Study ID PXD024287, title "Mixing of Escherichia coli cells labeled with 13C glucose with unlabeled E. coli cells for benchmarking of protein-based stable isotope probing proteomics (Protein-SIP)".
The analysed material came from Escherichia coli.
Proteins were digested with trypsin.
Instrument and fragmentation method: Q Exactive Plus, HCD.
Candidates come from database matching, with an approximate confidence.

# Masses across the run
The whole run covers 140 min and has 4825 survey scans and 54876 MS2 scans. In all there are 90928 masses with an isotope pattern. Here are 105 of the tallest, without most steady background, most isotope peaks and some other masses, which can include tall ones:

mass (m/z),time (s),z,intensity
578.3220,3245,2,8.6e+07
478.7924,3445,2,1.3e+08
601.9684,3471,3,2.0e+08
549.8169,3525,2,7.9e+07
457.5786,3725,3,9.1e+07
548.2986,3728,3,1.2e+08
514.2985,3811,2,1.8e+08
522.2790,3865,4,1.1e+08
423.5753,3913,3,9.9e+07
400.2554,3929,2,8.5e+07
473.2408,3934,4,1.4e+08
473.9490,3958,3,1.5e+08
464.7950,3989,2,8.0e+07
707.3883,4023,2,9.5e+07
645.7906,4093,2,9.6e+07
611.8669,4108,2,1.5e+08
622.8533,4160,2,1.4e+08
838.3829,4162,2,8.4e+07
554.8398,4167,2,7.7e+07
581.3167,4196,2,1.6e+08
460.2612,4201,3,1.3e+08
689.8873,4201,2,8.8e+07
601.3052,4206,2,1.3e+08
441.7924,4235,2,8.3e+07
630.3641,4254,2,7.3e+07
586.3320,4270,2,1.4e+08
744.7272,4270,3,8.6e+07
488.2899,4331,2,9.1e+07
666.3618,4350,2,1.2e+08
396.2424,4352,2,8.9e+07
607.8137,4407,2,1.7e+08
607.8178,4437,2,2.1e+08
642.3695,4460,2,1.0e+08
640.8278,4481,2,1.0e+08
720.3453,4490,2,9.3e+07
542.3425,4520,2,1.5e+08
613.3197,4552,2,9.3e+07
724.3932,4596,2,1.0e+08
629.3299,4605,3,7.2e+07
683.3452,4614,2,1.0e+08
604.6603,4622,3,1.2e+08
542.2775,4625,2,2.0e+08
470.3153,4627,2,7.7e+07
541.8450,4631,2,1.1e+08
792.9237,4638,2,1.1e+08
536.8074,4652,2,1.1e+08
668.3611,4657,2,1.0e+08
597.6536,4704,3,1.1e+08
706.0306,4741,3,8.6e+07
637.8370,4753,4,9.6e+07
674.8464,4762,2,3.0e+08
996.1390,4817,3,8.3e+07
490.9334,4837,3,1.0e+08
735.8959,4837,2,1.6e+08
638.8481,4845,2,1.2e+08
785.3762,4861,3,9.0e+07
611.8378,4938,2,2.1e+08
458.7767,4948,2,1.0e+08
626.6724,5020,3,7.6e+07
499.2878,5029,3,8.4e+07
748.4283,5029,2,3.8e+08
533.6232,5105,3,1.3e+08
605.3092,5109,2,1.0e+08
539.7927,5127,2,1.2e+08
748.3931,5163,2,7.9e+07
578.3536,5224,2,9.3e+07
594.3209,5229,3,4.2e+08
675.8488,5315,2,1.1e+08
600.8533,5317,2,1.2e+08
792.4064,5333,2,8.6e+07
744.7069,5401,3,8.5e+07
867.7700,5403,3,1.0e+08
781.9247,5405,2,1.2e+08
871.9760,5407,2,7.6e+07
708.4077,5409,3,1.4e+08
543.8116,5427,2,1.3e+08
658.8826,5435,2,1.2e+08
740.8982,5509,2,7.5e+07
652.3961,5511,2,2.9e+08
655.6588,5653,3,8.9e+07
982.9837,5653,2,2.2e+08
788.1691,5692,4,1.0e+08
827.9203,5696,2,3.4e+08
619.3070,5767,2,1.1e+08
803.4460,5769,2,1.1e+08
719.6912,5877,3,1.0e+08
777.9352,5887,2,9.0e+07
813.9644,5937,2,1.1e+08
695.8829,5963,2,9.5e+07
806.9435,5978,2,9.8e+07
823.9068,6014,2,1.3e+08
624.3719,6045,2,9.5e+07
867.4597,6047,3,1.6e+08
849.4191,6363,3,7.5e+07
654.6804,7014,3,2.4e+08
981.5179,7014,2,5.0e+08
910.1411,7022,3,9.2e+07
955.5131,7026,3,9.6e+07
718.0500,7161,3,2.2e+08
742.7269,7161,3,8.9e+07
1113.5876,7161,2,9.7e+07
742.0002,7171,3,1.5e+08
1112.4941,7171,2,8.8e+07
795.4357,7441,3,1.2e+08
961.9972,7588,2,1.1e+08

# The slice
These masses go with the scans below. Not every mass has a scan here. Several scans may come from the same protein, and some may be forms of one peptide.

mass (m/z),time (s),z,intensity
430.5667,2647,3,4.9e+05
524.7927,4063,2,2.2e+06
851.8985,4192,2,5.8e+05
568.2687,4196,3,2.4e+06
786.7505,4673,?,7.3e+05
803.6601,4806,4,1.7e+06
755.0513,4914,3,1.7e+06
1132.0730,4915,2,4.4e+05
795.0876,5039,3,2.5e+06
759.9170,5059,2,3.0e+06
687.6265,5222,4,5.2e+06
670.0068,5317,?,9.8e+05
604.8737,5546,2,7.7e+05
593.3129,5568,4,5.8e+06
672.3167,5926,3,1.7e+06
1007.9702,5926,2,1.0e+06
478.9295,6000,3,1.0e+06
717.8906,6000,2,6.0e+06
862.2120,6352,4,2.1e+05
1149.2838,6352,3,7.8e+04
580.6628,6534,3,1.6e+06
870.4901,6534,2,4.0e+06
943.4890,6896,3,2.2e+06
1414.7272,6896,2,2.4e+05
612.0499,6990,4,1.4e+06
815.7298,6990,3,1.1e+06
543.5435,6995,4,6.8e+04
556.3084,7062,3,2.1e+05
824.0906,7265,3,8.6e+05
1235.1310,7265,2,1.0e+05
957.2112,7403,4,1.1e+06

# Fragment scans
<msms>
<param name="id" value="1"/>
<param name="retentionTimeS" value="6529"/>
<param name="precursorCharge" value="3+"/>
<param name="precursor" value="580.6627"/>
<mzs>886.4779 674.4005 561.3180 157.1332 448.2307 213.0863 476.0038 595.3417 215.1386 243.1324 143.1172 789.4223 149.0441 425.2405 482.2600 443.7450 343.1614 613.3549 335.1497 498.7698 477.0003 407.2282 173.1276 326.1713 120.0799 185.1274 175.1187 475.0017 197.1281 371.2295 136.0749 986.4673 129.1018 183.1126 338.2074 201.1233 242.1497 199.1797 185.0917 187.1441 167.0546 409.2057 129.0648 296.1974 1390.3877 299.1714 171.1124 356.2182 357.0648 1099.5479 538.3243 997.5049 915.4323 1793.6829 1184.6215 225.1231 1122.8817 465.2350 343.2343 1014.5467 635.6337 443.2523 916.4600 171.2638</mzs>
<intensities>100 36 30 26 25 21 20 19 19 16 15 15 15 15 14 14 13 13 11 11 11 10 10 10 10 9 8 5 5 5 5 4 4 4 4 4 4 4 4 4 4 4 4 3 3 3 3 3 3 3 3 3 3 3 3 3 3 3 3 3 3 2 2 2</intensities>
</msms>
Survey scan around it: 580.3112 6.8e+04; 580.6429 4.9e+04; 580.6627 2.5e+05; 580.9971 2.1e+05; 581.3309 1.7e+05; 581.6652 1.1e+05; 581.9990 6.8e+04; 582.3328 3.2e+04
Identified fragments:
  175.1187 y1+ +R
  335.1497 y2+ +C(+57.02)
  448.2307 y3+ +I
  561.3180 y4+ +L
  674.4005 y5+ +I
  789.4223 y6+ +D
  886.4779 y7+ +P
  443.7450 y7++
  1014.5467 y8+ +Q
  243.1324 b2+ +EL
  356.2182 b3+ +L
  443.2523 b4+ +S
  613.3549 b6+ +IG
  997.5049 y8-NH3+
  498.7698 y8-H2O++
  225.1231 b2-H2O+
  338.2074 b3-H2O+
  425.2405 b4-H2O+
  538.3243 b5-H2O+
  595.3417 b6-H2O+
  215.1386 a2+
  143.1172 IG-CO internal
  171.1124 IG internal
  173.1276 LS-CO internal
  183.1126 LS-H2O internal
  185.0917 PD-CO internal
  201.1233 LS internal
  213.0863 PD internal
  242.1497 IQ internal
  299.1714 GIQ internal
  326.1713 PDI internal
  371.2295 LSIG internal
Rank 1: ELLSIGIQPDILIC(+57.02)R, very high
Source protein: CTP synthase (pyrG, P0A7E7)

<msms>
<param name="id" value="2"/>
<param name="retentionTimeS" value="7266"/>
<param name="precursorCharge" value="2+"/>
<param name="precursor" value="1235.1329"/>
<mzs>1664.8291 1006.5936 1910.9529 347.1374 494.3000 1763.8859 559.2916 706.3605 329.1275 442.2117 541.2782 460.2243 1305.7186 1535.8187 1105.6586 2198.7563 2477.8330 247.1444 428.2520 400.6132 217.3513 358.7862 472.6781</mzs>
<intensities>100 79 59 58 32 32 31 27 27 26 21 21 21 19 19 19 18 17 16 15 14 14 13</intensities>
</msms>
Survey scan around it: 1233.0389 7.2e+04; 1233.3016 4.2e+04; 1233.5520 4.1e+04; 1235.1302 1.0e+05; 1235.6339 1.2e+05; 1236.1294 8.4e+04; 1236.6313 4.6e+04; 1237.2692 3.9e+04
Identified fragments:
  494.3000 y4+
  1006.5936 y10+
  1105.6586 y11+ +V
  1305.7186 y13+ +AE
  1535.8187 y15+ +DD
  1664.8291 y16+ +E
  1763.8859 y17+ +V
  1910.9529 y18+ +F
  347.1374 b3+ +MNT
  460.2243 b4+ +I
  559.2916 b5+ +V
  706.3605 b6+ +F
  329.1275 b3-H2O+
  442.2117 b4-H2O+
  541.2782 b5-H2O+
  247.1444 VF internal
  428.2520 NTIV internal
Rank 1: MNTIVFVEDDAEVGSLIAAYLAK, high
Source protein: Transcriptional regulatory protein RstA (rstA, P52108)

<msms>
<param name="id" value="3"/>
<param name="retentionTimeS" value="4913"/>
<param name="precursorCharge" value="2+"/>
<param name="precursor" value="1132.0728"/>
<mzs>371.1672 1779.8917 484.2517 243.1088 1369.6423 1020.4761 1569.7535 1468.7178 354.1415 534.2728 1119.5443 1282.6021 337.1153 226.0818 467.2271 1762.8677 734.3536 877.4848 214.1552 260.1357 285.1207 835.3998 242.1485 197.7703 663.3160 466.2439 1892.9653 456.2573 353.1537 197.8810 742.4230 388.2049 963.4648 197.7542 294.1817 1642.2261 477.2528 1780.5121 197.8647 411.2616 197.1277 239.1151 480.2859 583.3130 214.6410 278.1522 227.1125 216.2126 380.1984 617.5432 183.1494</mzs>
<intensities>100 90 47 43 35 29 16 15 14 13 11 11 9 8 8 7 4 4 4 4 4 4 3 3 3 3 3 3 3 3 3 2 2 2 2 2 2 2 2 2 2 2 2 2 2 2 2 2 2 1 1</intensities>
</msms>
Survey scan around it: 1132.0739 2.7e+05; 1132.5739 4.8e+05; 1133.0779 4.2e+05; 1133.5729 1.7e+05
Identified fragments:
  278.1522 y2+ +MK
  477.2528 y4+ +AQ
  534.2728 y5+ +G
  663.3160 y6+ +E
  734.3536 y7+ +A
  835.3998 y8+ +T
  963.4648 y9+ +Q
  1020.4761 y10+ +G
  1119.5443 y11+ +V
  1282.6021 y12+ +Y
  1369.6423 y13+ +S
  1468.7178 y14+ +V
  1569.7535 y15+ +T
  1779.8917 y17+ +PL
  1892.9653 y18+ +L
  243.1088 b2+ +NQ
  371.1672 b3+ +Q
  484.2517 b4+ +L
  1762.8677 y17-NH3+
  226.0818 b2-NH3+
  353.1537 b3-H2O+
  354.1415 b3-NH3+
  466.2439 b4-H2O+
  467.2271 b4-NH3+
  877.4848 b8-NH3+
  456.2573 a4+
  214.1552 QL-CO internal
  242.1485 QL internal
  411.2616 PLTV internal
Rank 1: NQQLPLTVSYVGQTAEGAQMK, very high
Source protein: Chain length determinant protein (wzzB, P76372)

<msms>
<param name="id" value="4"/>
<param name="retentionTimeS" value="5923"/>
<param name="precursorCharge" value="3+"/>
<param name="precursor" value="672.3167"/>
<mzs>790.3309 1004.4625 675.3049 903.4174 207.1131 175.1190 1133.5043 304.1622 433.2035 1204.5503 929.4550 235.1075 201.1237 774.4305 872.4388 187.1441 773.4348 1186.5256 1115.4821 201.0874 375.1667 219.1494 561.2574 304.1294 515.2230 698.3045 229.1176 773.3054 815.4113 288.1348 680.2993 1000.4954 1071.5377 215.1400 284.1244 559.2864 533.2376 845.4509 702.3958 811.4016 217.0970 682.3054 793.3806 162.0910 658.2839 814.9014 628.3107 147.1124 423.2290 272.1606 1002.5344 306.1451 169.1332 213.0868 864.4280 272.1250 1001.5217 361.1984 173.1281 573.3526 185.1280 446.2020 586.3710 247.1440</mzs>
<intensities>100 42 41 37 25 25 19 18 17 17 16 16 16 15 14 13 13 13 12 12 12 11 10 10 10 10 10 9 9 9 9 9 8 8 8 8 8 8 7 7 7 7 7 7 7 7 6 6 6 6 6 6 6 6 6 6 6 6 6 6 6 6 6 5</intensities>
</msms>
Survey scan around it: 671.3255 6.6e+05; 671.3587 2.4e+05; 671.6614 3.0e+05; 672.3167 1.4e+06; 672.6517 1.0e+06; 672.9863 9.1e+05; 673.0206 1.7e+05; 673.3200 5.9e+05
Identified fragments:
  175.1190 y1+ +R
  304.1622 y2+ +E
  433.2035 y3+ +E
  561.2574 y4+ +Q
  675.3049 y5+ +N
  790.3309 y6+ +D
  903.4174 y7+ +L
  1004.4625 y8+ +T
  1133.5043 y9+ +E
  1204.5503 y10+ +A
  235.1075 b2+ +FS
  811.4016 b8+
  658.2839 y5-NH3+
  773.3054 y6-NH3+
  1186.5256 y10-H2O+
  217.0970 b2-H2O+
  304.1294 b3-H2O+
  375.1667 b4-H2O+
  680.2993 b7-H2O+
  793.3806 b8-H2O+
  864.4280 b9-H2O+
  207.1131 a2+
  185.1280 AL internal
  187.1441 TL-CO internal
  201.0874 AE internal
  201.1237 LD-CO internal
  215.1400 TL internal
  229.1176 LD internal
  272.1606 SAL internal
  288.1348 SAF-H2O internal
  306.1451 SAF internal
Rank 1: FSSAFSALAETLDNQEER, very high
Source protein: Chain length determinant protein (wzzB, P76372)

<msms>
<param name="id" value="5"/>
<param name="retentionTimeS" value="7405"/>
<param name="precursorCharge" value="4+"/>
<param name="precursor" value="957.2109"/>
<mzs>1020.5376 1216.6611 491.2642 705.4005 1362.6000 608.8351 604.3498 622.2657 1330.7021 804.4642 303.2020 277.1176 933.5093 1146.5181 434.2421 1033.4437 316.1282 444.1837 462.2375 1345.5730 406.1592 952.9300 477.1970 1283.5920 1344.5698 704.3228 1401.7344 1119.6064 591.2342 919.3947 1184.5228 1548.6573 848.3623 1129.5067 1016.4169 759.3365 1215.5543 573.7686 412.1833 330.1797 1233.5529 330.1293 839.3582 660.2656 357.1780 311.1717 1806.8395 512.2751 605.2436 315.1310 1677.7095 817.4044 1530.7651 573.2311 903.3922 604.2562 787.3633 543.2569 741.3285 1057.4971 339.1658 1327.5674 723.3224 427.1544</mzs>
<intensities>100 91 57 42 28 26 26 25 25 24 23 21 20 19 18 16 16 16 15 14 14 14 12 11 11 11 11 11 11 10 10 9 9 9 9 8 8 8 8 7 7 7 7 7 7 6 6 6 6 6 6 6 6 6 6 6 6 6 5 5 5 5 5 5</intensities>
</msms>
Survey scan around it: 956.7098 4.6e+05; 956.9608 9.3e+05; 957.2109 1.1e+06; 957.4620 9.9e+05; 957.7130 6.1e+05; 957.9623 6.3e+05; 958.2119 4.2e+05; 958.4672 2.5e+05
Identified fragments:
  303.2020 y3+ +VGK
  434.2421 y4+ +M
  491.2642 y5+ +G
  604.3498 y6+ +I
  705.4005 y7+ +T
  804.4642 y8+ +V
  933.5093 y9+ +E
  1020.5376 y10+ +S
  1119.6064 y11+ +V
  1216.6611 y12+ +P
  608.8351 y12++
  1330.7021 y13+ +N
  1401.7344 y14+ +A
  1530.7651 y15+ +E
  462.2375 b4+
  622.2657 b5+ +C(+57.02)
  848.3623 b7+ +PE
  919.3947 b8+ +A
  1033.4437 b9+ +N
  1146.5181 b10+ +L
  1233.5529 b11+ +S
  1362.6000 b12+ +E
  1548.6573 b13+ +W
  1677.7095 b14+ +E
  330.1797 b3-H2O+
  604.2562 b5-H2O+
  605.2436 b5-NH3+
  1016.4169 b9-NH3+
  1129.5067 b10-NH3+
  1215.5543 b11-H2O+
  1344.5698 b12-H2O+
  1345.5730 b12-NH3+
  277.1176 FE internal
  311.1717 NPV internal
  315.1310 EAN internal
  316.1282 EW internal
  330.1293 EEA internal
  339.1658 EQV-H2O internal
  357.1780 EQV internal
  406.1592 FEE internal
  412.1833 PEAN internal
  444.1837 WEQ internal
  477.1970 FEEA internal
  543.2569 WEQV internal
  573.2311 EWEQ internal
Rank 1: FSLNC(+57.02)PEANLSEWEQVIFEEANPVSEVTIGMVGK isolated at M+2, very high
Source protein: CTP synthase (pyrG, P0A7E7)

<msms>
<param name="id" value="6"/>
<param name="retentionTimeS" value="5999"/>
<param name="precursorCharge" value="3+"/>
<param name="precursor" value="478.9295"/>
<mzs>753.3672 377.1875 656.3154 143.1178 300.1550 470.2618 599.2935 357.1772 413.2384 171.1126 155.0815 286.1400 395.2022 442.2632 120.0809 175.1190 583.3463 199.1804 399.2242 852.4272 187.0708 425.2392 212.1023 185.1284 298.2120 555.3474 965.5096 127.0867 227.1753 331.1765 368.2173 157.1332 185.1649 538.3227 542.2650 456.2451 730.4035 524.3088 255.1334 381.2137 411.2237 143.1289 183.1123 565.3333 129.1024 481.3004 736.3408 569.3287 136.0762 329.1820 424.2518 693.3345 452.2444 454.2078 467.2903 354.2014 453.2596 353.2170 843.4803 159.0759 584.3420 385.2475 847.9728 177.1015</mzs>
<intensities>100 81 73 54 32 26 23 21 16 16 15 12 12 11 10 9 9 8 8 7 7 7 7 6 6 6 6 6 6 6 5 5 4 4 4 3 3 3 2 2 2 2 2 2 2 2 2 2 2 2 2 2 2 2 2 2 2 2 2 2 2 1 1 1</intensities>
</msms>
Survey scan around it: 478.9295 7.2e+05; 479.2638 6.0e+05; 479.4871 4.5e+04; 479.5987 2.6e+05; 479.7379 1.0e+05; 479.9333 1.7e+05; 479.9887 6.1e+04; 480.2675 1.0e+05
Identified fragments:
  175.1190 y1+ +R
  395.2022 y3+ +GY
  599.2935 y5+ +GF
  656.3154 y6+ +G
  753.3672 y7+ +P
  377.1875 y7++
  171.1126 b2+ +GL
  286.1400 b3+ +D
  357.1772 b4+ +A
  470.2618 b5+ +I
  583.3463 b6+ +L
  736.3408 y7-NH3+
  565.3333 b6-H2O+
  143.1178 a2+
  329.1820 a4+
  442.2632 a5+
  555.3474 a6+
  127.0867 PG-CO internal
  155.0815 PG internal
  157.1332 AI-CO internal
  159.0759 DA-CO internal
  185.1284 AI internal
  187.0708 DA internal
  199.1804 IL-CO internal
  212.1023 PGG internal
  227.1753 IL internal
  298.2120 AIL internal
  300.1550 LDA internal
  413.2384 LDAI internal
  120.0809 imm(F)
  136.0762 imm(Y)
Rank 1: GLDAILVPGGFGYR, very high
Source protein: CTP synthase (pyrG, P0A7E7)

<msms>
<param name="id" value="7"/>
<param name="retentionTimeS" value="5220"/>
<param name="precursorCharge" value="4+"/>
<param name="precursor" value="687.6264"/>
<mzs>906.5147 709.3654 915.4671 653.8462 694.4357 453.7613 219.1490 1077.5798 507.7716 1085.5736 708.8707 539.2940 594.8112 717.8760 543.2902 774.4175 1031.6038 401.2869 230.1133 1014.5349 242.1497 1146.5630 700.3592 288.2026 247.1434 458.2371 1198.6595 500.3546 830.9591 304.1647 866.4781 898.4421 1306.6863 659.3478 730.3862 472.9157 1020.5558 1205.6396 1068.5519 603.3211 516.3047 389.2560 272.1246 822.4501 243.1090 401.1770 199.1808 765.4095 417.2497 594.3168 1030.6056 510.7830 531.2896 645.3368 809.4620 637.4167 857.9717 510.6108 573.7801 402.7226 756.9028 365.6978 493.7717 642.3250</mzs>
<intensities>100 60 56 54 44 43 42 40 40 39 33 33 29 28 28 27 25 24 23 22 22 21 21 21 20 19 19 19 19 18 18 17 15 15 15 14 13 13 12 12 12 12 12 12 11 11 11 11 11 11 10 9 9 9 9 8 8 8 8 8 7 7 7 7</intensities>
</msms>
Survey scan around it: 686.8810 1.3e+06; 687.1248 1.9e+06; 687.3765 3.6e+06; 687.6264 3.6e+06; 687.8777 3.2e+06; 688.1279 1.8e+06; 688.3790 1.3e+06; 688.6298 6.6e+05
Identified fragments: no ion series assigned
Rank 1: none found

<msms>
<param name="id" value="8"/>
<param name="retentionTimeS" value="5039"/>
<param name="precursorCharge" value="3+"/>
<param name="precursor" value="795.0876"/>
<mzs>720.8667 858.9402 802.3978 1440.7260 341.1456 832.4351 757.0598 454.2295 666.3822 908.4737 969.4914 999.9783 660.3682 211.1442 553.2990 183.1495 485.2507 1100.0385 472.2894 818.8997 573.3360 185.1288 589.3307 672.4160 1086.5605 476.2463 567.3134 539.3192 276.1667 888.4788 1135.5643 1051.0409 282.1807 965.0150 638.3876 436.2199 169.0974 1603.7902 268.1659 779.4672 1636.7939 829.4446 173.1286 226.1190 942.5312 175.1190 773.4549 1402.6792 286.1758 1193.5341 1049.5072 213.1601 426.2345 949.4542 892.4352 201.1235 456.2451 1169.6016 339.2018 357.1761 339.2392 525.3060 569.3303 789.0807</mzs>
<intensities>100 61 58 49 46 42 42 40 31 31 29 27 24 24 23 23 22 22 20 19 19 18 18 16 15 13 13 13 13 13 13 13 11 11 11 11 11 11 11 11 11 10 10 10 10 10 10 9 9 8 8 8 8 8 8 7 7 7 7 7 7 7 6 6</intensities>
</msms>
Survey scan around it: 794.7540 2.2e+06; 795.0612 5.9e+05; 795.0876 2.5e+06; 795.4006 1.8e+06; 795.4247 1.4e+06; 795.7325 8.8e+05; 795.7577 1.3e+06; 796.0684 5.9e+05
Identified fragments:
  175.1190 y1+ +R
  276.1667 y2+ +T
  472.2894 y4+ +PV
  573.3360 y5+ +T
  832.4351 y7+ +C(+57.02)V
  969.4914 y8+ +H
  485.2507 y8++
  1169.6016 y10+ +SL
  1440.7260 y13+ +PSS
  720.8667 y13++
  1603.7902 y14+ +Y
  802.3978 y14++
  858.9402 y15++ +L
  908.4737 y16++ +V
  965.0150 y17++ +L
  1051.0409 y19++ +GD
  1086.5605 y20++ +A
  757.0598 y21+++ +P
  211.1442 b2+ +LP
  282.1807 b3+ +A
  339.2018 b4+ +G
  454.2295 b5+ +D
  567.3134 b6+ +L
  666.3822 b7+ +V
  779.4672 b8+ +L
  942.5312 b9+ +Y
  476.2463 y8-H2O++
  436.2199 b5-H2O+
  183.1495 a2+
  426.2345 a5+
  539.3192 a6+
  638.3876 a7+
  789.0807 p-NH3+++
  169.0974 PA internal
  173.1286 SL-CO internal
  201.1235 SL internal
  213.1601 LV internal
  226.1190 PAG internal
  341.1456 PAGD internal
  357.1761 AGDL internal
  553.2990 PAGDLV internal
Rank 1: LPAGDLVLYPSSSLHC(+57.02)VTPVTR isolated at M+1, very high
Source protein: PKHD-type hydroxylase YbiX (ybiX, P75779)

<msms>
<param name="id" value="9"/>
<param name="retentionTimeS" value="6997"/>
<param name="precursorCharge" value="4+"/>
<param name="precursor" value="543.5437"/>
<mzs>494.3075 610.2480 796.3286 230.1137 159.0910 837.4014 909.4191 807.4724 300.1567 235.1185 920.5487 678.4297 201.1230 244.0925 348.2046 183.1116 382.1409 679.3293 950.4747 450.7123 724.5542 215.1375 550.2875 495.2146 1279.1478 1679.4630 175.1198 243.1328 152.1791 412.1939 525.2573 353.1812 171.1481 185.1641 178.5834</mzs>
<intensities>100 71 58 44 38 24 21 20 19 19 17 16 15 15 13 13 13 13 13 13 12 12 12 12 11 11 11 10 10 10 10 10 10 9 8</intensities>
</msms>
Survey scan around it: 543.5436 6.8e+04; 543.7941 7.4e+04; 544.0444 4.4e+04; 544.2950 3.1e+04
Identified fragments:
  494.3075 y4+
  678.4297 y6+ +AI
  807.4724 y7+ +E
  920.5487 y8+ +L
  382.1409 b3+ +DHE
  495.2146 b4+ +L
  610.2480 b5+ +D
  796.3286 b6+ +W
  909.4191 b7+ +L
  215.1375 LT internal
  230.1137 TQ internal
  235.1185 PH internal
  243.1328 EL internal
  348.2046 IPH internal
  159.0910 imm(W)
Rank 1: DHELDWLLTQLEAIPHIK, very high
Source protein: L-lysine 2,3-aminomutase (epmB, P39280)
Probably co-isolated: VNPGSIILSAEMMLR (3+, m/z 544.29): y1+ 175.1198, y4+ 550.2875, y5+ 679.3293, y7+ 837.4014, y8+ 950.4747

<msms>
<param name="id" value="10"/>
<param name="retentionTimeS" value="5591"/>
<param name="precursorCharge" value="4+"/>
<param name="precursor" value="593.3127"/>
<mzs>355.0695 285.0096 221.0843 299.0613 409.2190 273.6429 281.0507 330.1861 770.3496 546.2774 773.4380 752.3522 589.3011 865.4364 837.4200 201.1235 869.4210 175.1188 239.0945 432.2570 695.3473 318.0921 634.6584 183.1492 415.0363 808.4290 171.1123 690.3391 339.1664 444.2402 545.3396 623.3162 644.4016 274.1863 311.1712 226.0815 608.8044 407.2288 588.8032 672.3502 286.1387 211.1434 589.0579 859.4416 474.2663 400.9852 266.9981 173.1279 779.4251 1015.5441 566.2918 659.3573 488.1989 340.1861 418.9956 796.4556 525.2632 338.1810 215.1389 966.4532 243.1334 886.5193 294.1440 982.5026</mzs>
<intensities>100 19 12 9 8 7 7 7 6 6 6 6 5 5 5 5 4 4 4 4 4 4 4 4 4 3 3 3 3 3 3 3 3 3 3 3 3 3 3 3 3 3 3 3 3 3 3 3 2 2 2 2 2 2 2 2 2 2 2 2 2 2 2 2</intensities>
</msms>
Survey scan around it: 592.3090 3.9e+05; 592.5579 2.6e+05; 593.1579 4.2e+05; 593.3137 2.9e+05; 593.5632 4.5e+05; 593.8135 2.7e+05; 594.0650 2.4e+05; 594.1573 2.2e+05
Identified fragments:
  175.1188 y1+ +R
  338.1810 y2+ +Y
  409.2190 y3+ +A
  546.2774 y4+ +H
  273.6429 y4++
  659.3573 y5+ +I
  330.1861 y5++
  444.2402 y7++ +LD
  608.8044 y10++ +VDD
  837.4200 y14++
  634.6584 y16+++ +DI
  672.3502 y17+++ +L
  226.0815 b2-NH3+
  339.1664 b3-NH3+
  566.2918 b5-H2O+
  808.4290 b7-H2O+
  588.8032 p-H2O++++
  589.0579 p-NH3++++
Rank 1: QNLLDIESLKVDDLDIHAYR, very high
Source protein: Chain length determinant protein (wzzB, P76372)

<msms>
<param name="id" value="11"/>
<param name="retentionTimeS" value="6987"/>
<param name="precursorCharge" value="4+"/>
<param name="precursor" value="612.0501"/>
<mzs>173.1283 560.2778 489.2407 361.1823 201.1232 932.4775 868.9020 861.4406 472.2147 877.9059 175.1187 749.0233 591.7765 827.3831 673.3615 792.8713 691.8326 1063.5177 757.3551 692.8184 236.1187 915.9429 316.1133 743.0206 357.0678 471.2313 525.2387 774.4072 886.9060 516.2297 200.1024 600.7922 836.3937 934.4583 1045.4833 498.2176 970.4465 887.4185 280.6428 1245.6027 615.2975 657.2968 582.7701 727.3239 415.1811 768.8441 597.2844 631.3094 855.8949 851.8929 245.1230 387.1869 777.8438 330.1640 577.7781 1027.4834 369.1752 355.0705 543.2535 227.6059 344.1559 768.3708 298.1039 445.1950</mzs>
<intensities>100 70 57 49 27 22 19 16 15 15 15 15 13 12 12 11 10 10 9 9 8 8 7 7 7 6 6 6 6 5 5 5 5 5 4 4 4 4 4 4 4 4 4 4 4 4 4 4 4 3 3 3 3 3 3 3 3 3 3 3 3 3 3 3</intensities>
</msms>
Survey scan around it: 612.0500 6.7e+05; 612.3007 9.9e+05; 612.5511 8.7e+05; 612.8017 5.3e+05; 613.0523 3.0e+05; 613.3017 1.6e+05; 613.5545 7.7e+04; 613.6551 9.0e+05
Identified fragments:
  175.1187 y1+ +R
  361.1823 y3+ +GE
  489.2407 y4+ +Q
  245.1230 y4++
  560.2778 y5+ +A
  280.6428 y5++
  673.3615 y6+ +L
  774.4072 y7+ +T
  861.4406 y8+ +S
  932.4775 y9+ +A
  1063.5177 y10+ +M
  600.7922 y11++ +H
  851.8929 y15++
  915.9429 y16++ +K
  749.0233 y20+++
  201.1232 b2+ +TV
  330.1640 b3+ +E
  445.1950 b4+ +D
  516.2297 b5+ +A
  615.2975 b6+ +V
  1245.6027 b11+
  691.8326 b12++ +H
  757.3551 b13++ +M
  792.8713 b14++ +A
  836.3937 b15++ +S
  886.9060 b16++ +T
  344.1559 y3-NH3+
  471.2313 y4-H2O+
  472.2147 y4-NH3+
  236.1187 y4-H2O++
  543.2535 y5-NH3+
  498.2176 b5-H2O+
  597.2844 b6-H2O+
  827.3831 b15-H2O++
  877.9059 b16-H2O++
  173.1283 a2+
  200.1024 AQ internal
  298.1039 EDA-H2O internal
  316.1133 EDA internal
  415.1811 VEDA internal
Rank 1: TVEDAVKEMLEHMASTLAQGER, very high
Source protein: Integration host factor subunit beta (ihfB, P0A6Y3)

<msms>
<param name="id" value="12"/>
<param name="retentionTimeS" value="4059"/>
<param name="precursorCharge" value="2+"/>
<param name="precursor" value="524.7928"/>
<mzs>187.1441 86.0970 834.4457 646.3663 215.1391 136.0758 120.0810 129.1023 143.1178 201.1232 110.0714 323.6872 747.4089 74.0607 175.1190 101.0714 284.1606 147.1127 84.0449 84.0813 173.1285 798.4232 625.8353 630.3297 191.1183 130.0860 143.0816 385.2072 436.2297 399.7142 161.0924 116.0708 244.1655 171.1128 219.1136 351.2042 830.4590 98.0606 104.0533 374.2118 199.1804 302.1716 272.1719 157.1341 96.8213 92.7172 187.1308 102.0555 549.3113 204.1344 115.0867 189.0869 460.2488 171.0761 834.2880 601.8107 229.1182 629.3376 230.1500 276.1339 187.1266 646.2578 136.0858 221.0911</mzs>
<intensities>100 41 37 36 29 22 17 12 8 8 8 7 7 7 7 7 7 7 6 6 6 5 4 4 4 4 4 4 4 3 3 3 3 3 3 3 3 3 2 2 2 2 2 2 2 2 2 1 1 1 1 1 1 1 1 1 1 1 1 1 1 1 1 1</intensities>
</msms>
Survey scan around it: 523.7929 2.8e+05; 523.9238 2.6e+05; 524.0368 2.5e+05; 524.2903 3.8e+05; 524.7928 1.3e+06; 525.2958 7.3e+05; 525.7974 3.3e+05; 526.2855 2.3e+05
Identified fragments:
  175.1190 y1+ +R
  436.2297 y3+ +FN
  549.3113 y4+ +L
  646.3663 y5+ +P
  323.6872 y5++
  747.4089 y6+ +T
  374.2118 y6++
  834.4457 y7+ +S
  215.1391 b2+ +TL
  302.1716 b3+ +S
  629.3376 y5-NH3+
  284.1606 b3-H2O+
  385.2072 b4-H2O+
  74.0607 a1+
  187.1441 a2+
  161.0924 ST-CO internal
  171.0761 ST-H2O internal
  173.1285 LS-CO internal
  189.0869 ST internal
  201.1232 LS internal
  86.0970 imm(L/I)
  120.0810 imm(F)
Rank 1: TLSTPLFNR, very high
Source protein: PKHD-type hydroxylase YbiX (ybiX, P75779)

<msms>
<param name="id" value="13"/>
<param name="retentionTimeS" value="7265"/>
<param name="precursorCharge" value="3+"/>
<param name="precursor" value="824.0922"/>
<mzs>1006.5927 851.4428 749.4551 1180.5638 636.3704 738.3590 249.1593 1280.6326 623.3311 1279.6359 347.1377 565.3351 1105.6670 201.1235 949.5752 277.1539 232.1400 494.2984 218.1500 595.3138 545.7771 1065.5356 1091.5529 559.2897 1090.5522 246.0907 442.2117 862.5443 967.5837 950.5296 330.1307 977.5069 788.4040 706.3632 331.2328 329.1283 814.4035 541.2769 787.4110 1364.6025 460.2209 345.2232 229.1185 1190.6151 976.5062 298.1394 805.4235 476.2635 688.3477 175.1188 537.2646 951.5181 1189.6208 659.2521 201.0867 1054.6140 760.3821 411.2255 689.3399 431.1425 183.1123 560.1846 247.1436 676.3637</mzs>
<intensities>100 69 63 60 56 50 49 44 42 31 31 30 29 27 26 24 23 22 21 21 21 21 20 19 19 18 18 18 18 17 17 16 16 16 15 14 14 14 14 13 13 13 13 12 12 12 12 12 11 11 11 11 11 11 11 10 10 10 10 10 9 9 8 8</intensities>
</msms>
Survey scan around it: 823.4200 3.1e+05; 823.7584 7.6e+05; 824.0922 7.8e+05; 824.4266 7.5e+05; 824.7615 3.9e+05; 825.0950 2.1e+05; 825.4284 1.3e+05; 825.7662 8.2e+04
Identified fragments:
  218.1500 y2+ +AK
  331.2328 y3+ +L
  494.2984 y4+ +Y
  565.3351 y5+ +A
  636.3704 y6+ +A
  749.4551 y7+ +I
  862.5443 y8+ +L
  949.5752 y9+ +S
  1006.5927 y10+ +G
  1105.6670 y11+ +V
  246.0907 b2+ +MN
  347.1377 b3+ +T
  460.2209 b4+ +I
  559.2897 b5+ +V
  706.3632 b6+ +F
  805.4235 b7+ +V
  1364.6025 b12+
  201.1235 y2-NH3+
  329.1283 b3-H2O+
  442.2117 b4-H2O+
  541.2769 b5-H2O+
  688.3477 b6-H2O+
  689.3399 b6-NH3+
  787.4110 b7-H2O+
  788.4040 b7-NH3+
  201.0867 AE internal
  229.1185 VE internal
  247.1436 VF internal
  249.1593 YL-CO internal
  277.1539 YL internal
  431.1425 EDDA internal
Rank 1: MNTIVFVEDDAEVGSLIAAYLAK isolated at M+1, very high
Source protein: Transcriptional regulatory protein RstA (rstA, P52108)

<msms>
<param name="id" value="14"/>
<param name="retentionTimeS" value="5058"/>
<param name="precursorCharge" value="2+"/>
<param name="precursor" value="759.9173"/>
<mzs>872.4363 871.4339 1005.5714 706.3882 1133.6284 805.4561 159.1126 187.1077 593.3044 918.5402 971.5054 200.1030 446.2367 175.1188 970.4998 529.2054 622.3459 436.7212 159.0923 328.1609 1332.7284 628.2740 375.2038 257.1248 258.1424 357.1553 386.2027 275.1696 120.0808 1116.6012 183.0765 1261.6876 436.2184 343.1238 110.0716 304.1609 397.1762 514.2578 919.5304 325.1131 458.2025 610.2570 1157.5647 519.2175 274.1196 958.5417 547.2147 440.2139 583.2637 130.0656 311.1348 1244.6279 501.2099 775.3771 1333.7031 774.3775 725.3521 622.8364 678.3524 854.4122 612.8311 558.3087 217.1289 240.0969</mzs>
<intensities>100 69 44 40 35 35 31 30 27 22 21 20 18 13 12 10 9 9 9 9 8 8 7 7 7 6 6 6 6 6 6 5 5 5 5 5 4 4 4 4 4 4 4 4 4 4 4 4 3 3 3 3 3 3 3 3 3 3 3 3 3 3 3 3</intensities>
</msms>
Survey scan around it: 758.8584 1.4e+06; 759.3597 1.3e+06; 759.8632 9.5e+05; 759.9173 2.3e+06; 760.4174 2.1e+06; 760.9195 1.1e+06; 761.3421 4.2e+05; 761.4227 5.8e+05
Identified fragments:
  706.3882 y6+
  805.4561 y7+ +V
  918.5402 y8+ +I
  583.2637 b6-H2O+
  678.3524 b13-NH3++
  120.0808 imm(F)
Rank 1: VTVDGEIVRNAAFK, very low
Source protein: Ribosomal small subunit pseudouridine synthase A (rsuA, P0AA45), if the peptide is right
Probably co-isolated: GDTSWVPPEMIER (2+, m/z 758.86): y1+ 175.1188, y2+ 304.1609, b5+ 547.2147, y6+ 774.3775, y7+ 871.4339, y8+ 970.4998

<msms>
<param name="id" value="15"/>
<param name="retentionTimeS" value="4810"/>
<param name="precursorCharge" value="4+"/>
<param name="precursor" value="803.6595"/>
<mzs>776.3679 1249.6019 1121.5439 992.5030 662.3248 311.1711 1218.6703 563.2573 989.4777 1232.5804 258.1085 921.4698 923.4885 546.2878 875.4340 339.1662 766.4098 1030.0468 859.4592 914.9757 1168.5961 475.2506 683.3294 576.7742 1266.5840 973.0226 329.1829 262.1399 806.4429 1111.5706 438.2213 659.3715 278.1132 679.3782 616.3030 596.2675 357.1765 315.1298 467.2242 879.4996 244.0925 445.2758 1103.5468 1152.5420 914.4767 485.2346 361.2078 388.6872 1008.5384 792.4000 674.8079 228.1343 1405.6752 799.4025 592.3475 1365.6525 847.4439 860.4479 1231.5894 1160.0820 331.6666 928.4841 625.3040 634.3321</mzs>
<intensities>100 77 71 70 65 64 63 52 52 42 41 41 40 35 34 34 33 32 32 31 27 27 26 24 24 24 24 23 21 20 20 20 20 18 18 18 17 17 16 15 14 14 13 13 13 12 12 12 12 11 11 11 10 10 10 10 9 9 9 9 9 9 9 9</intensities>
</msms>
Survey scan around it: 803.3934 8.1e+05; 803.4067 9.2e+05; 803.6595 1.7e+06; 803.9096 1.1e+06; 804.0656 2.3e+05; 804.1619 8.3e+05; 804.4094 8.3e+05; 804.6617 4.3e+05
Identified fragments: no ion series assigned
Rank 1: unknown

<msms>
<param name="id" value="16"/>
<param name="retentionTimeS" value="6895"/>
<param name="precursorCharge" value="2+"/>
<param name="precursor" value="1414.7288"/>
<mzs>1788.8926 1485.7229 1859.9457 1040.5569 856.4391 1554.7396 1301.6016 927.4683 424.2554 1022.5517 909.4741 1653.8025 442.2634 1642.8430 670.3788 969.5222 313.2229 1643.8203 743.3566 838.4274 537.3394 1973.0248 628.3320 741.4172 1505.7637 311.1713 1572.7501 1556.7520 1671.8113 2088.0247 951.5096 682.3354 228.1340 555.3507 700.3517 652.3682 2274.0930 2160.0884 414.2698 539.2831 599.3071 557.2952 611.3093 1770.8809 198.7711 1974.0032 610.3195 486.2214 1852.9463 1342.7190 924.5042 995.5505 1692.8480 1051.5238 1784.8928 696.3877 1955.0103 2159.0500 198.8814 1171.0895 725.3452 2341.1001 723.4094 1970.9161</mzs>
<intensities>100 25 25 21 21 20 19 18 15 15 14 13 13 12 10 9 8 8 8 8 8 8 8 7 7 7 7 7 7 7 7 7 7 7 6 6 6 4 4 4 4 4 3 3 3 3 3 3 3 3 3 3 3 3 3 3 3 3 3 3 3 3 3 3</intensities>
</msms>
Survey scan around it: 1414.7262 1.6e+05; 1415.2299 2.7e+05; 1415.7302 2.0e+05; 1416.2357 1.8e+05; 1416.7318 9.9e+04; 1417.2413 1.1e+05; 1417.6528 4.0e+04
Identified fragments:
  1342.7190 y12+
  1505.7637 y13+ +Y
  1788.8926 y16+ +PGE
  1859.9457 y17+ +A
  1973.0248 y18+ +L
  2088.0247 y19+ +D
  2159.0500 y20+ +A
  2274.0930 y21+ +D
  228.1340 b3+ +IGG
  442.2634 b5+ +IT
  555.3507 b6+ +L
  670.3788 b7+ +D
  741.4172 b8+ +A
  856.4391 b9+ +D
  969.5222 b10+ +L
  1040.5569 b11+ +A
  1642.8430 b16+
  1852.9463 b18+ +PL
  1171.0895 b22++
  1770.8809 y16-H2O+
  1955.0103 y18-H2O+
  424.2554 b5-H2O+
  537.3394 b6-H2O+
  652.3682 b7-H2O+
  723.4094 b8-H2O+
  838.4274 b9-H2O+
  951.5096 b10-H2O+
  1022.5517 b11-H2O+
  414.2698 a5+
Rank 1: IGGITLDADLAPGEYRPLTEEEIASVV, very high
Source protein: Ribosomal small subunit pseudouridine synthase A (rsuA, P0AA45)

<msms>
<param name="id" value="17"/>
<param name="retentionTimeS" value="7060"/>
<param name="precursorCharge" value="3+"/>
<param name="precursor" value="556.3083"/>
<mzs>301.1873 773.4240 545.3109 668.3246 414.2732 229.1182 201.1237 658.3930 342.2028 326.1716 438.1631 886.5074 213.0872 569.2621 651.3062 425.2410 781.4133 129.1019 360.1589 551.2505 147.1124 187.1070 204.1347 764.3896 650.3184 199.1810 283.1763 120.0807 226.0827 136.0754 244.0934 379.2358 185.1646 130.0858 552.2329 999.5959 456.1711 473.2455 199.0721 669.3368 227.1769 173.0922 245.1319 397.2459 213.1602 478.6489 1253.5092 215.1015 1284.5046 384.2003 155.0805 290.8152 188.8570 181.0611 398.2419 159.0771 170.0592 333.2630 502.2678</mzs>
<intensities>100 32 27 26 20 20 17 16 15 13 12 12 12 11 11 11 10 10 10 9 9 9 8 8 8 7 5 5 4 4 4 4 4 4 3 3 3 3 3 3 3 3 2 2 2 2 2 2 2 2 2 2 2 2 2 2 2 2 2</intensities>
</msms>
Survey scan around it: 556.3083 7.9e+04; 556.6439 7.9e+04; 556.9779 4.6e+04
Identified fragments:
  147.1124 y1+ +K
  204.1347 y2+ +G
  301.1873 y3+ +P
  414.2732 y4+ +L
  545.3109 y5+ +M
  658.3930 y6+ +I
  773.4240 y7+ +D
  886.5074 y8+ +L
  999.5959 y9+ +L
  244.0934 b2+ +EN
  456.1711 b4+ +PD
  569.2621 b5+ +L
  668.3246 b6+ +V
  781.4133 b7+ +L
  129.1019 y1-H2O+
  130.0858 y1-NH3+
  187.1070 y2-NH3+
  283.1763 y3-H2O+
  397.2459 y4-NH3+
  226.0827 b2-H2O+
  438.1631 b4-H2O+
  551.2505 b5-H2O+
  552.2329 b5-NH3+
  650.3184 b6-H2O+
  651.3062 b6-NH3+
  764.3896 b7-NH3+
  155.0805 PG internal
  185.1646 LV-CO internal
  199.1810 LL-CO internal
  201.1237 DL-CO internal
  213.0872 PD internal
  213.1602 LV internal
  227.1769 LL internal
  229.1182 DL internal
  245.1319 IM internal
  326.1716 PDL internal
  342.2028 LLD internal
  360.1589 DIM internal
  425.2410 PDLV internal
  473.2455 LDIM internal
Rank 1: ENPDLVLLDIMLPGK, very high
Source protein: Transcriptional regulatory protein RstA (rstA, P52108)

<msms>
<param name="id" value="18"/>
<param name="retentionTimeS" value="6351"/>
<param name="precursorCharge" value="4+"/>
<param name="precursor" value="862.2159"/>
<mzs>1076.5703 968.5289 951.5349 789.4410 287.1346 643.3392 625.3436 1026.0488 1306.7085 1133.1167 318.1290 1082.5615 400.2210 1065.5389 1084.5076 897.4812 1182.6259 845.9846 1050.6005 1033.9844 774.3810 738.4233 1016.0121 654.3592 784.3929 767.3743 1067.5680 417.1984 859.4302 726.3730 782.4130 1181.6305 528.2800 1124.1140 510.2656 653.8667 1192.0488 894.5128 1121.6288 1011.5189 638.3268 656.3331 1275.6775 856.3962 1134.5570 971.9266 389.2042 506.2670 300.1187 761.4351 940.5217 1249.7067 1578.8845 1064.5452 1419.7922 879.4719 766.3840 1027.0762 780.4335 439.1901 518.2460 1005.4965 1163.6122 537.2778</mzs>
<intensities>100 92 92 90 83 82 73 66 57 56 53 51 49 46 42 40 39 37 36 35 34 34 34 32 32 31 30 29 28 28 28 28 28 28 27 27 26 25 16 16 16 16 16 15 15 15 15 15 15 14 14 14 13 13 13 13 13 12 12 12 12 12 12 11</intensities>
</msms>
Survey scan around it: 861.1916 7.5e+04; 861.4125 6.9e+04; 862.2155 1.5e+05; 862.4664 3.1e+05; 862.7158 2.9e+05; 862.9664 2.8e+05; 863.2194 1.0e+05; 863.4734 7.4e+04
Identified fragments:
  625.3436 y6+
  738.4233 y7+ +I
  894.5128 y9+ +GV
  951.5349 y10+ +G
  1050.6005 y11+ +V
  1121.6288 y12+ +A
  1249.7067 y14+ +GA
  1306.7085 y15+ +G
  653.8667 y15++
  1419.7922 y16+ +L
  789.4410 y18++ +GT
  845.9846 y19++ +L
  968.5289 y22++ +GST
  1026.0488 y23++ +D
  1076.5703 y24++ +T
  1133.1167 y25++ +L
  1182.6259 y26++ +V
  287.1346 b3+ +NTA
  400.2210 b4+ +I
  528.2800 b6+ +GA
  656.3331 b8+ +GA
  784.3929 b10+ +GA
  897.4812 b11+ +L
  1011.5189 b13+ +GG
  1082.5615 b14+ +A
  1181.6305 b15+ +V
  780.4335 y18-H2O++
  1067.5680 y24-H2O++
  1124.1140 y25-H2O++
  510.2656 b6-H2O+
  638.3268 b8-H2O+
  766.3840 b10-H2O+
  767.3743 b10-NH3+
  879.4719 b11-H2O+
  1064.5452 b14-H2O+
  1065.5389 b14-NH3+
  1163.6122 b15-H2O+
Rank 1: NTAIGAGAGALGGAVLTDGSTLGTLGGAAVGGVIGHQVGK, very high
Source protein: Osmotically-inducible lipoprotein B (osmB, P0ADA9)

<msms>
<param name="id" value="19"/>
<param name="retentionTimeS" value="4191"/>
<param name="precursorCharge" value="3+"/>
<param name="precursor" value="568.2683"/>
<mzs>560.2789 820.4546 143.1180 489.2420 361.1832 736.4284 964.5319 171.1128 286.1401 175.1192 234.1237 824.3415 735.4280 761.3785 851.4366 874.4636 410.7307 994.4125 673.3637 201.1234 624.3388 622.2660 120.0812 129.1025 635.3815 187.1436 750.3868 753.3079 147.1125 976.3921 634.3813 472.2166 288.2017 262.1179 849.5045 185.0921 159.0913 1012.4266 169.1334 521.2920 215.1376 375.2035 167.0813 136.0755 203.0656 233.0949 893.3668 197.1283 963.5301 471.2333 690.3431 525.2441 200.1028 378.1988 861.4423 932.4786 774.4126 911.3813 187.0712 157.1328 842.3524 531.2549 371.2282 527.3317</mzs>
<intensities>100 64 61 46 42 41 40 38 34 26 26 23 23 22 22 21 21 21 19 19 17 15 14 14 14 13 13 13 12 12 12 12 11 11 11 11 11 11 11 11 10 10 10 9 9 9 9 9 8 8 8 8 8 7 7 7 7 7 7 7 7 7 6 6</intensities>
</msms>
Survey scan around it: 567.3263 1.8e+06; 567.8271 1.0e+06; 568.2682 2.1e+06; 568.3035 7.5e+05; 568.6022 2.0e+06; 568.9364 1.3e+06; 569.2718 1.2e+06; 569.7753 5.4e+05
Against scan 11, this peptide measures about 742.39 Da lighter. The peaks in common include scan 11's y1+, y3+, y4+, y5+, y6+, y7+, y8+ and y9+.
Identified fragments:
  175.1192 y1+ +R
  361.1832 y3+ +GE
  489.2420 y4+ +Q
  560.2789 y5+ +A
  673.3637 y6+ +L
  774.4126 y7+ +T
  861.4423 y8+ +S
  932.4786 y9+ +A
  842.3524 b7+
  471.2333 y4-H2O+
  472.2166 y4-NH3+
  622.2660 b5-H2O+
  753.3079 b6-H2O+
  824.3415 b7-H2O+
  911.3813 b8-H2O+
  1012.4266 b9-H2O+
  233.0949 a2+
Rank 1: EMLEHMASTLAQGER, very high
Source protein: Integration host factor subunit beta (ihfB, P0A6Y3)
Probably co-isolated: GLDITITTTAK (2+, m/z 567.32): y1+ 147.1125, b2+ 171.1128, b3+ 286.1401, y5+ 521.2920, y6+ 634.3813, y7+ 735.4280, y9+ 963.5301

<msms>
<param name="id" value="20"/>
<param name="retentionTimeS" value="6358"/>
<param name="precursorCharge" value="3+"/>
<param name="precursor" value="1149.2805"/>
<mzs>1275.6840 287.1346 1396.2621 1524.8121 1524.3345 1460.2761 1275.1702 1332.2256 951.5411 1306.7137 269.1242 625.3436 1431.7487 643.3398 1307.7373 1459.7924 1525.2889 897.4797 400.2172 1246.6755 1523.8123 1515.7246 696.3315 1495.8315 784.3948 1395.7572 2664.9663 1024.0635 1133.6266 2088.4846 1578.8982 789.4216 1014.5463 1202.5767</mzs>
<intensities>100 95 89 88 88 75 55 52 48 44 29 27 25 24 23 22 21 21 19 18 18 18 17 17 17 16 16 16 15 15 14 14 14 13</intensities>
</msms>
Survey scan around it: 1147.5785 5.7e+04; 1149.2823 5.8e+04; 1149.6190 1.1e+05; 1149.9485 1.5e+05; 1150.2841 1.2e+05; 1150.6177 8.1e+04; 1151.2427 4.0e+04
Same neutral mass as scan 18, in a different charge state and at about the same time. Shared peaks include scan 18's b3+, b4+, b10+, b11+, y6+, y10+ and y15+.
Identified fragments:
  625.3436 y6+
  951.5411 y10+
  1306.7137 y15+
  1246.6755 y28++
  1275.1702 y29++ +G
  1459.7924 y34++
  1523.8123 y36++ +GA
  287.1346 b3+ +NTA
  400.2172 b4+ +I
  784.3948 b10+
  897.4797 b11+ +L
  1395.7572 b17+
  269.1242 b3-H2O+
  696.3315 b9-NH3+
Rank 1: NTAIGAGAGALGGAVLTDGSTLGTLGGAAVGGVIGHQVGK, high
Source protein: Osmotically-inducible lipoprotein B (osmB, P0ADA9)

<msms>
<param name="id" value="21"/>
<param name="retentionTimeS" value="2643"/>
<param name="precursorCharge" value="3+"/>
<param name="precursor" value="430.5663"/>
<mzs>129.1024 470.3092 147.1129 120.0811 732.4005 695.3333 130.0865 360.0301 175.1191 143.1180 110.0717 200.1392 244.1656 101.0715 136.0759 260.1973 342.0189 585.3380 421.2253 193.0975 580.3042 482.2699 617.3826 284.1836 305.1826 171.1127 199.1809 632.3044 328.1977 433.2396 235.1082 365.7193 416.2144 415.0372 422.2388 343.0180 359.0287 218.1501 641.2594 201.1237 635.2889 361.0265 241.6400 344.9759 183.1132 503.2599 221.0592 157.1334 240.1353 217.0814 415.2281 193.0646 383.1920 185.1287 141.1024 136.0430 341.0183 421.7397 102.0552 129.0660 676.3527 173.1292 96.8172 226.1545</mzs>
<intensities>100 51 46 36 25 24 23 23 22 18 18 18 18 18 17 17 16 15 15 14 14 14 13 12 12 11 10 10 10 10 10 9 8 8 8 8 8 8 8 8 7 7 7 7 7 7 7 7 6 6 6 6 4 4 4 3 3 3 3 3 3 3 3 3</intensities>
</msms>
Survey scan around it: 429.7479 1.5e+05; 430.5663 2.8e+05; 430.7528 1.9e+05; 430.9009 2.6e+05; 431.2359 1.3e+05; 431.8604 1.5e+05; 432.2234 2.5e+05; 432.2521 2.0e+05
Identified fragments:
  147.1129 y1+ +K
  218.1501 y2+ +A
  305.1826 y3+ +S
  433.2396 y4+ +Q
  580.3042 y5+ +F
  695.3333 y6+ +D
  200.1392 b2+ +AK
  328.1977 b3+ +Q
  482.2699 b5+ +PG
  241.6400 b5++
  129.1024 y1-H2O+
  130.0865 y1-NH3+
  201.1237 y2-NH3+
  415.2281 y4-H2O+
  416.2144 y4-NH3+
  183.1132 b2-NH3+
  383.1920 PGLD internal
  101.0715 imm(Q)
  120.0811 imm(F)
Rank 1: AKQPGLDFQSAK, very high
Source protein: Protein translocase subunit SecY (secY, P0AGA4)

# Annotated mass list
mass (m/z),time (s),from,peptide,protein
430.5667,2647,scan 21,AKQPGLDFQSAK,secY
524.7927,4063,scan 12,TLSTPLFNR,ybiX
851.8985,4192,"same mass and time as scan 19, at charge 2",EMLEHMASTLAQGER,ihfB
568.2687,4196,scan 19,EMLEHMASTLAQGER,ihfB
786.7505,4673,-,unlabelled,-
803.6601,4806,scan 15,unlabelled,-
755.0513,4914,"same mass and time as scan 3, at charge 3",NQQLPLTVSYVGQTAEGAQMK,wzzB
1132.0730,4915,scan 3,NQQLPLTVSYVGQTAEGAQMK,wzzB
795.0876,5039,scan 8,LPAGDLVLYPSSSLHC(+57.02)VTPVTR isolated at M+1,ybiX
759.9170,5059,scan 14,VTVDGEIVRNAAFK (only a guess),"rsuA, if the peptide is right"
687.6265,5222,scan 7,unlabelled,-
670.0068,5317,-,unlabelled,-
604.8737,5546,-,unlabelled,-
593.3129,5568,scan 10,QNLLDIESLKVDDLDIHAYR,wzzB
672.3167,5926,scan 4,FSSAFSALAETLDNQEER,wzzB
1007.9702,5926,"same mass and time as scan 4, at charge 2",FSSAFSALAETLDNQEER,wzzB
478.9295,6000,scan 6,GLDAILVPGGFGYR,pyrG
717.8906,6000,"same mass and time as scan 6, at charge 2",GLDAILVPGGFGYR,pyrG
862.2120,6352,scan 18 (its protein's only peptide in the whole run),NTAIGAGAGALGGAVLTDGSTLGTLGGAAVGGVIGHQVGK,osmB (rests on one peptide)
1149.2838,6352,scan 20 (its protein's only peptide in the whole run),NTAIGAGAGALGGAVLTDGSTLGTLGGAAVGGVIGHQVGK,osmB (rests on one peptide)
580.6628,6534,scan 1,ELLSIGIQPDILIC(+57.02)R,pyrG
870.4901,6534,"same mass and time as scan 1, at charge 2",ELLSIGIQPDILIC(+57.02)R,pyrG
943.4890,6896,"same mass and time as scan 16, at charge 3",IGGITLDADLAPGEYRPLTEEEIASVV,rsuA
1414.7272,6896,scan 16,IGGITLDADLAPGEYRPLTEEEIASVV,rsuA
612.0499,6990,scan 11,TVEDAVKEMLEHMASTLAQGER,ihfB
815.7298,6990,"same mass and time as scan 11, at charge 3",TVEDAVKEMLEHMASTLAQGER,ihfB
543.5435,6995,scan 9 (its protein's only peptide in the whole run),DHELDWLLTQLEAIPHIK,epmB (rests on one peptide)
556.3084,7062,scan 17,ENPDLVLLDIMLPGK,rstA
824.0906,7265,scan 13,MNTIVFVEDDAEVGSLIAAYLAK isolated at M+1,rstA
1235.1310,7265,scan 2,MNTIVFVEDDAEVGSLIAAYLAK,rstA
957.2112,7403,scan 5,FSLNC(+57.02)PEANLSEWEQVIFEEANPVSEVTIGMVGK isolated at M+2,pyrG

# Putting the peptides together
- Scans 1, 5 and 6: 3 peptides of CTP synthase (pyrG, P0A7E7). These scans cover residues 197-211, 264-297 and 343-356 of its 545 residues.
- Scans 2, 13 and 17: 2 peptides of Transcriptional regulatory protein RstA (rstA, P52108). These scans cover residues 1-23 and 44-58 of its 239 residues.
- Scans 3, 4 and 10: 3 peptides of Chain length determinant protein (wzzB, P76372). These scans cover residues 99-116, 127-147 and 260-279 of its 326 residues.
- Scans 8 and 12: 2 peptides of PKHD-type hydroxylase YbiX (ybiX, P75779). These scans cover residues 78-86 and 144-165 of its 225 residues.
- Scans 11 and 19: 2 peptides of Integration host factor subunit beta (ihfB, P0A6Y3). These scans cover residues 21-42 of its 94 residues.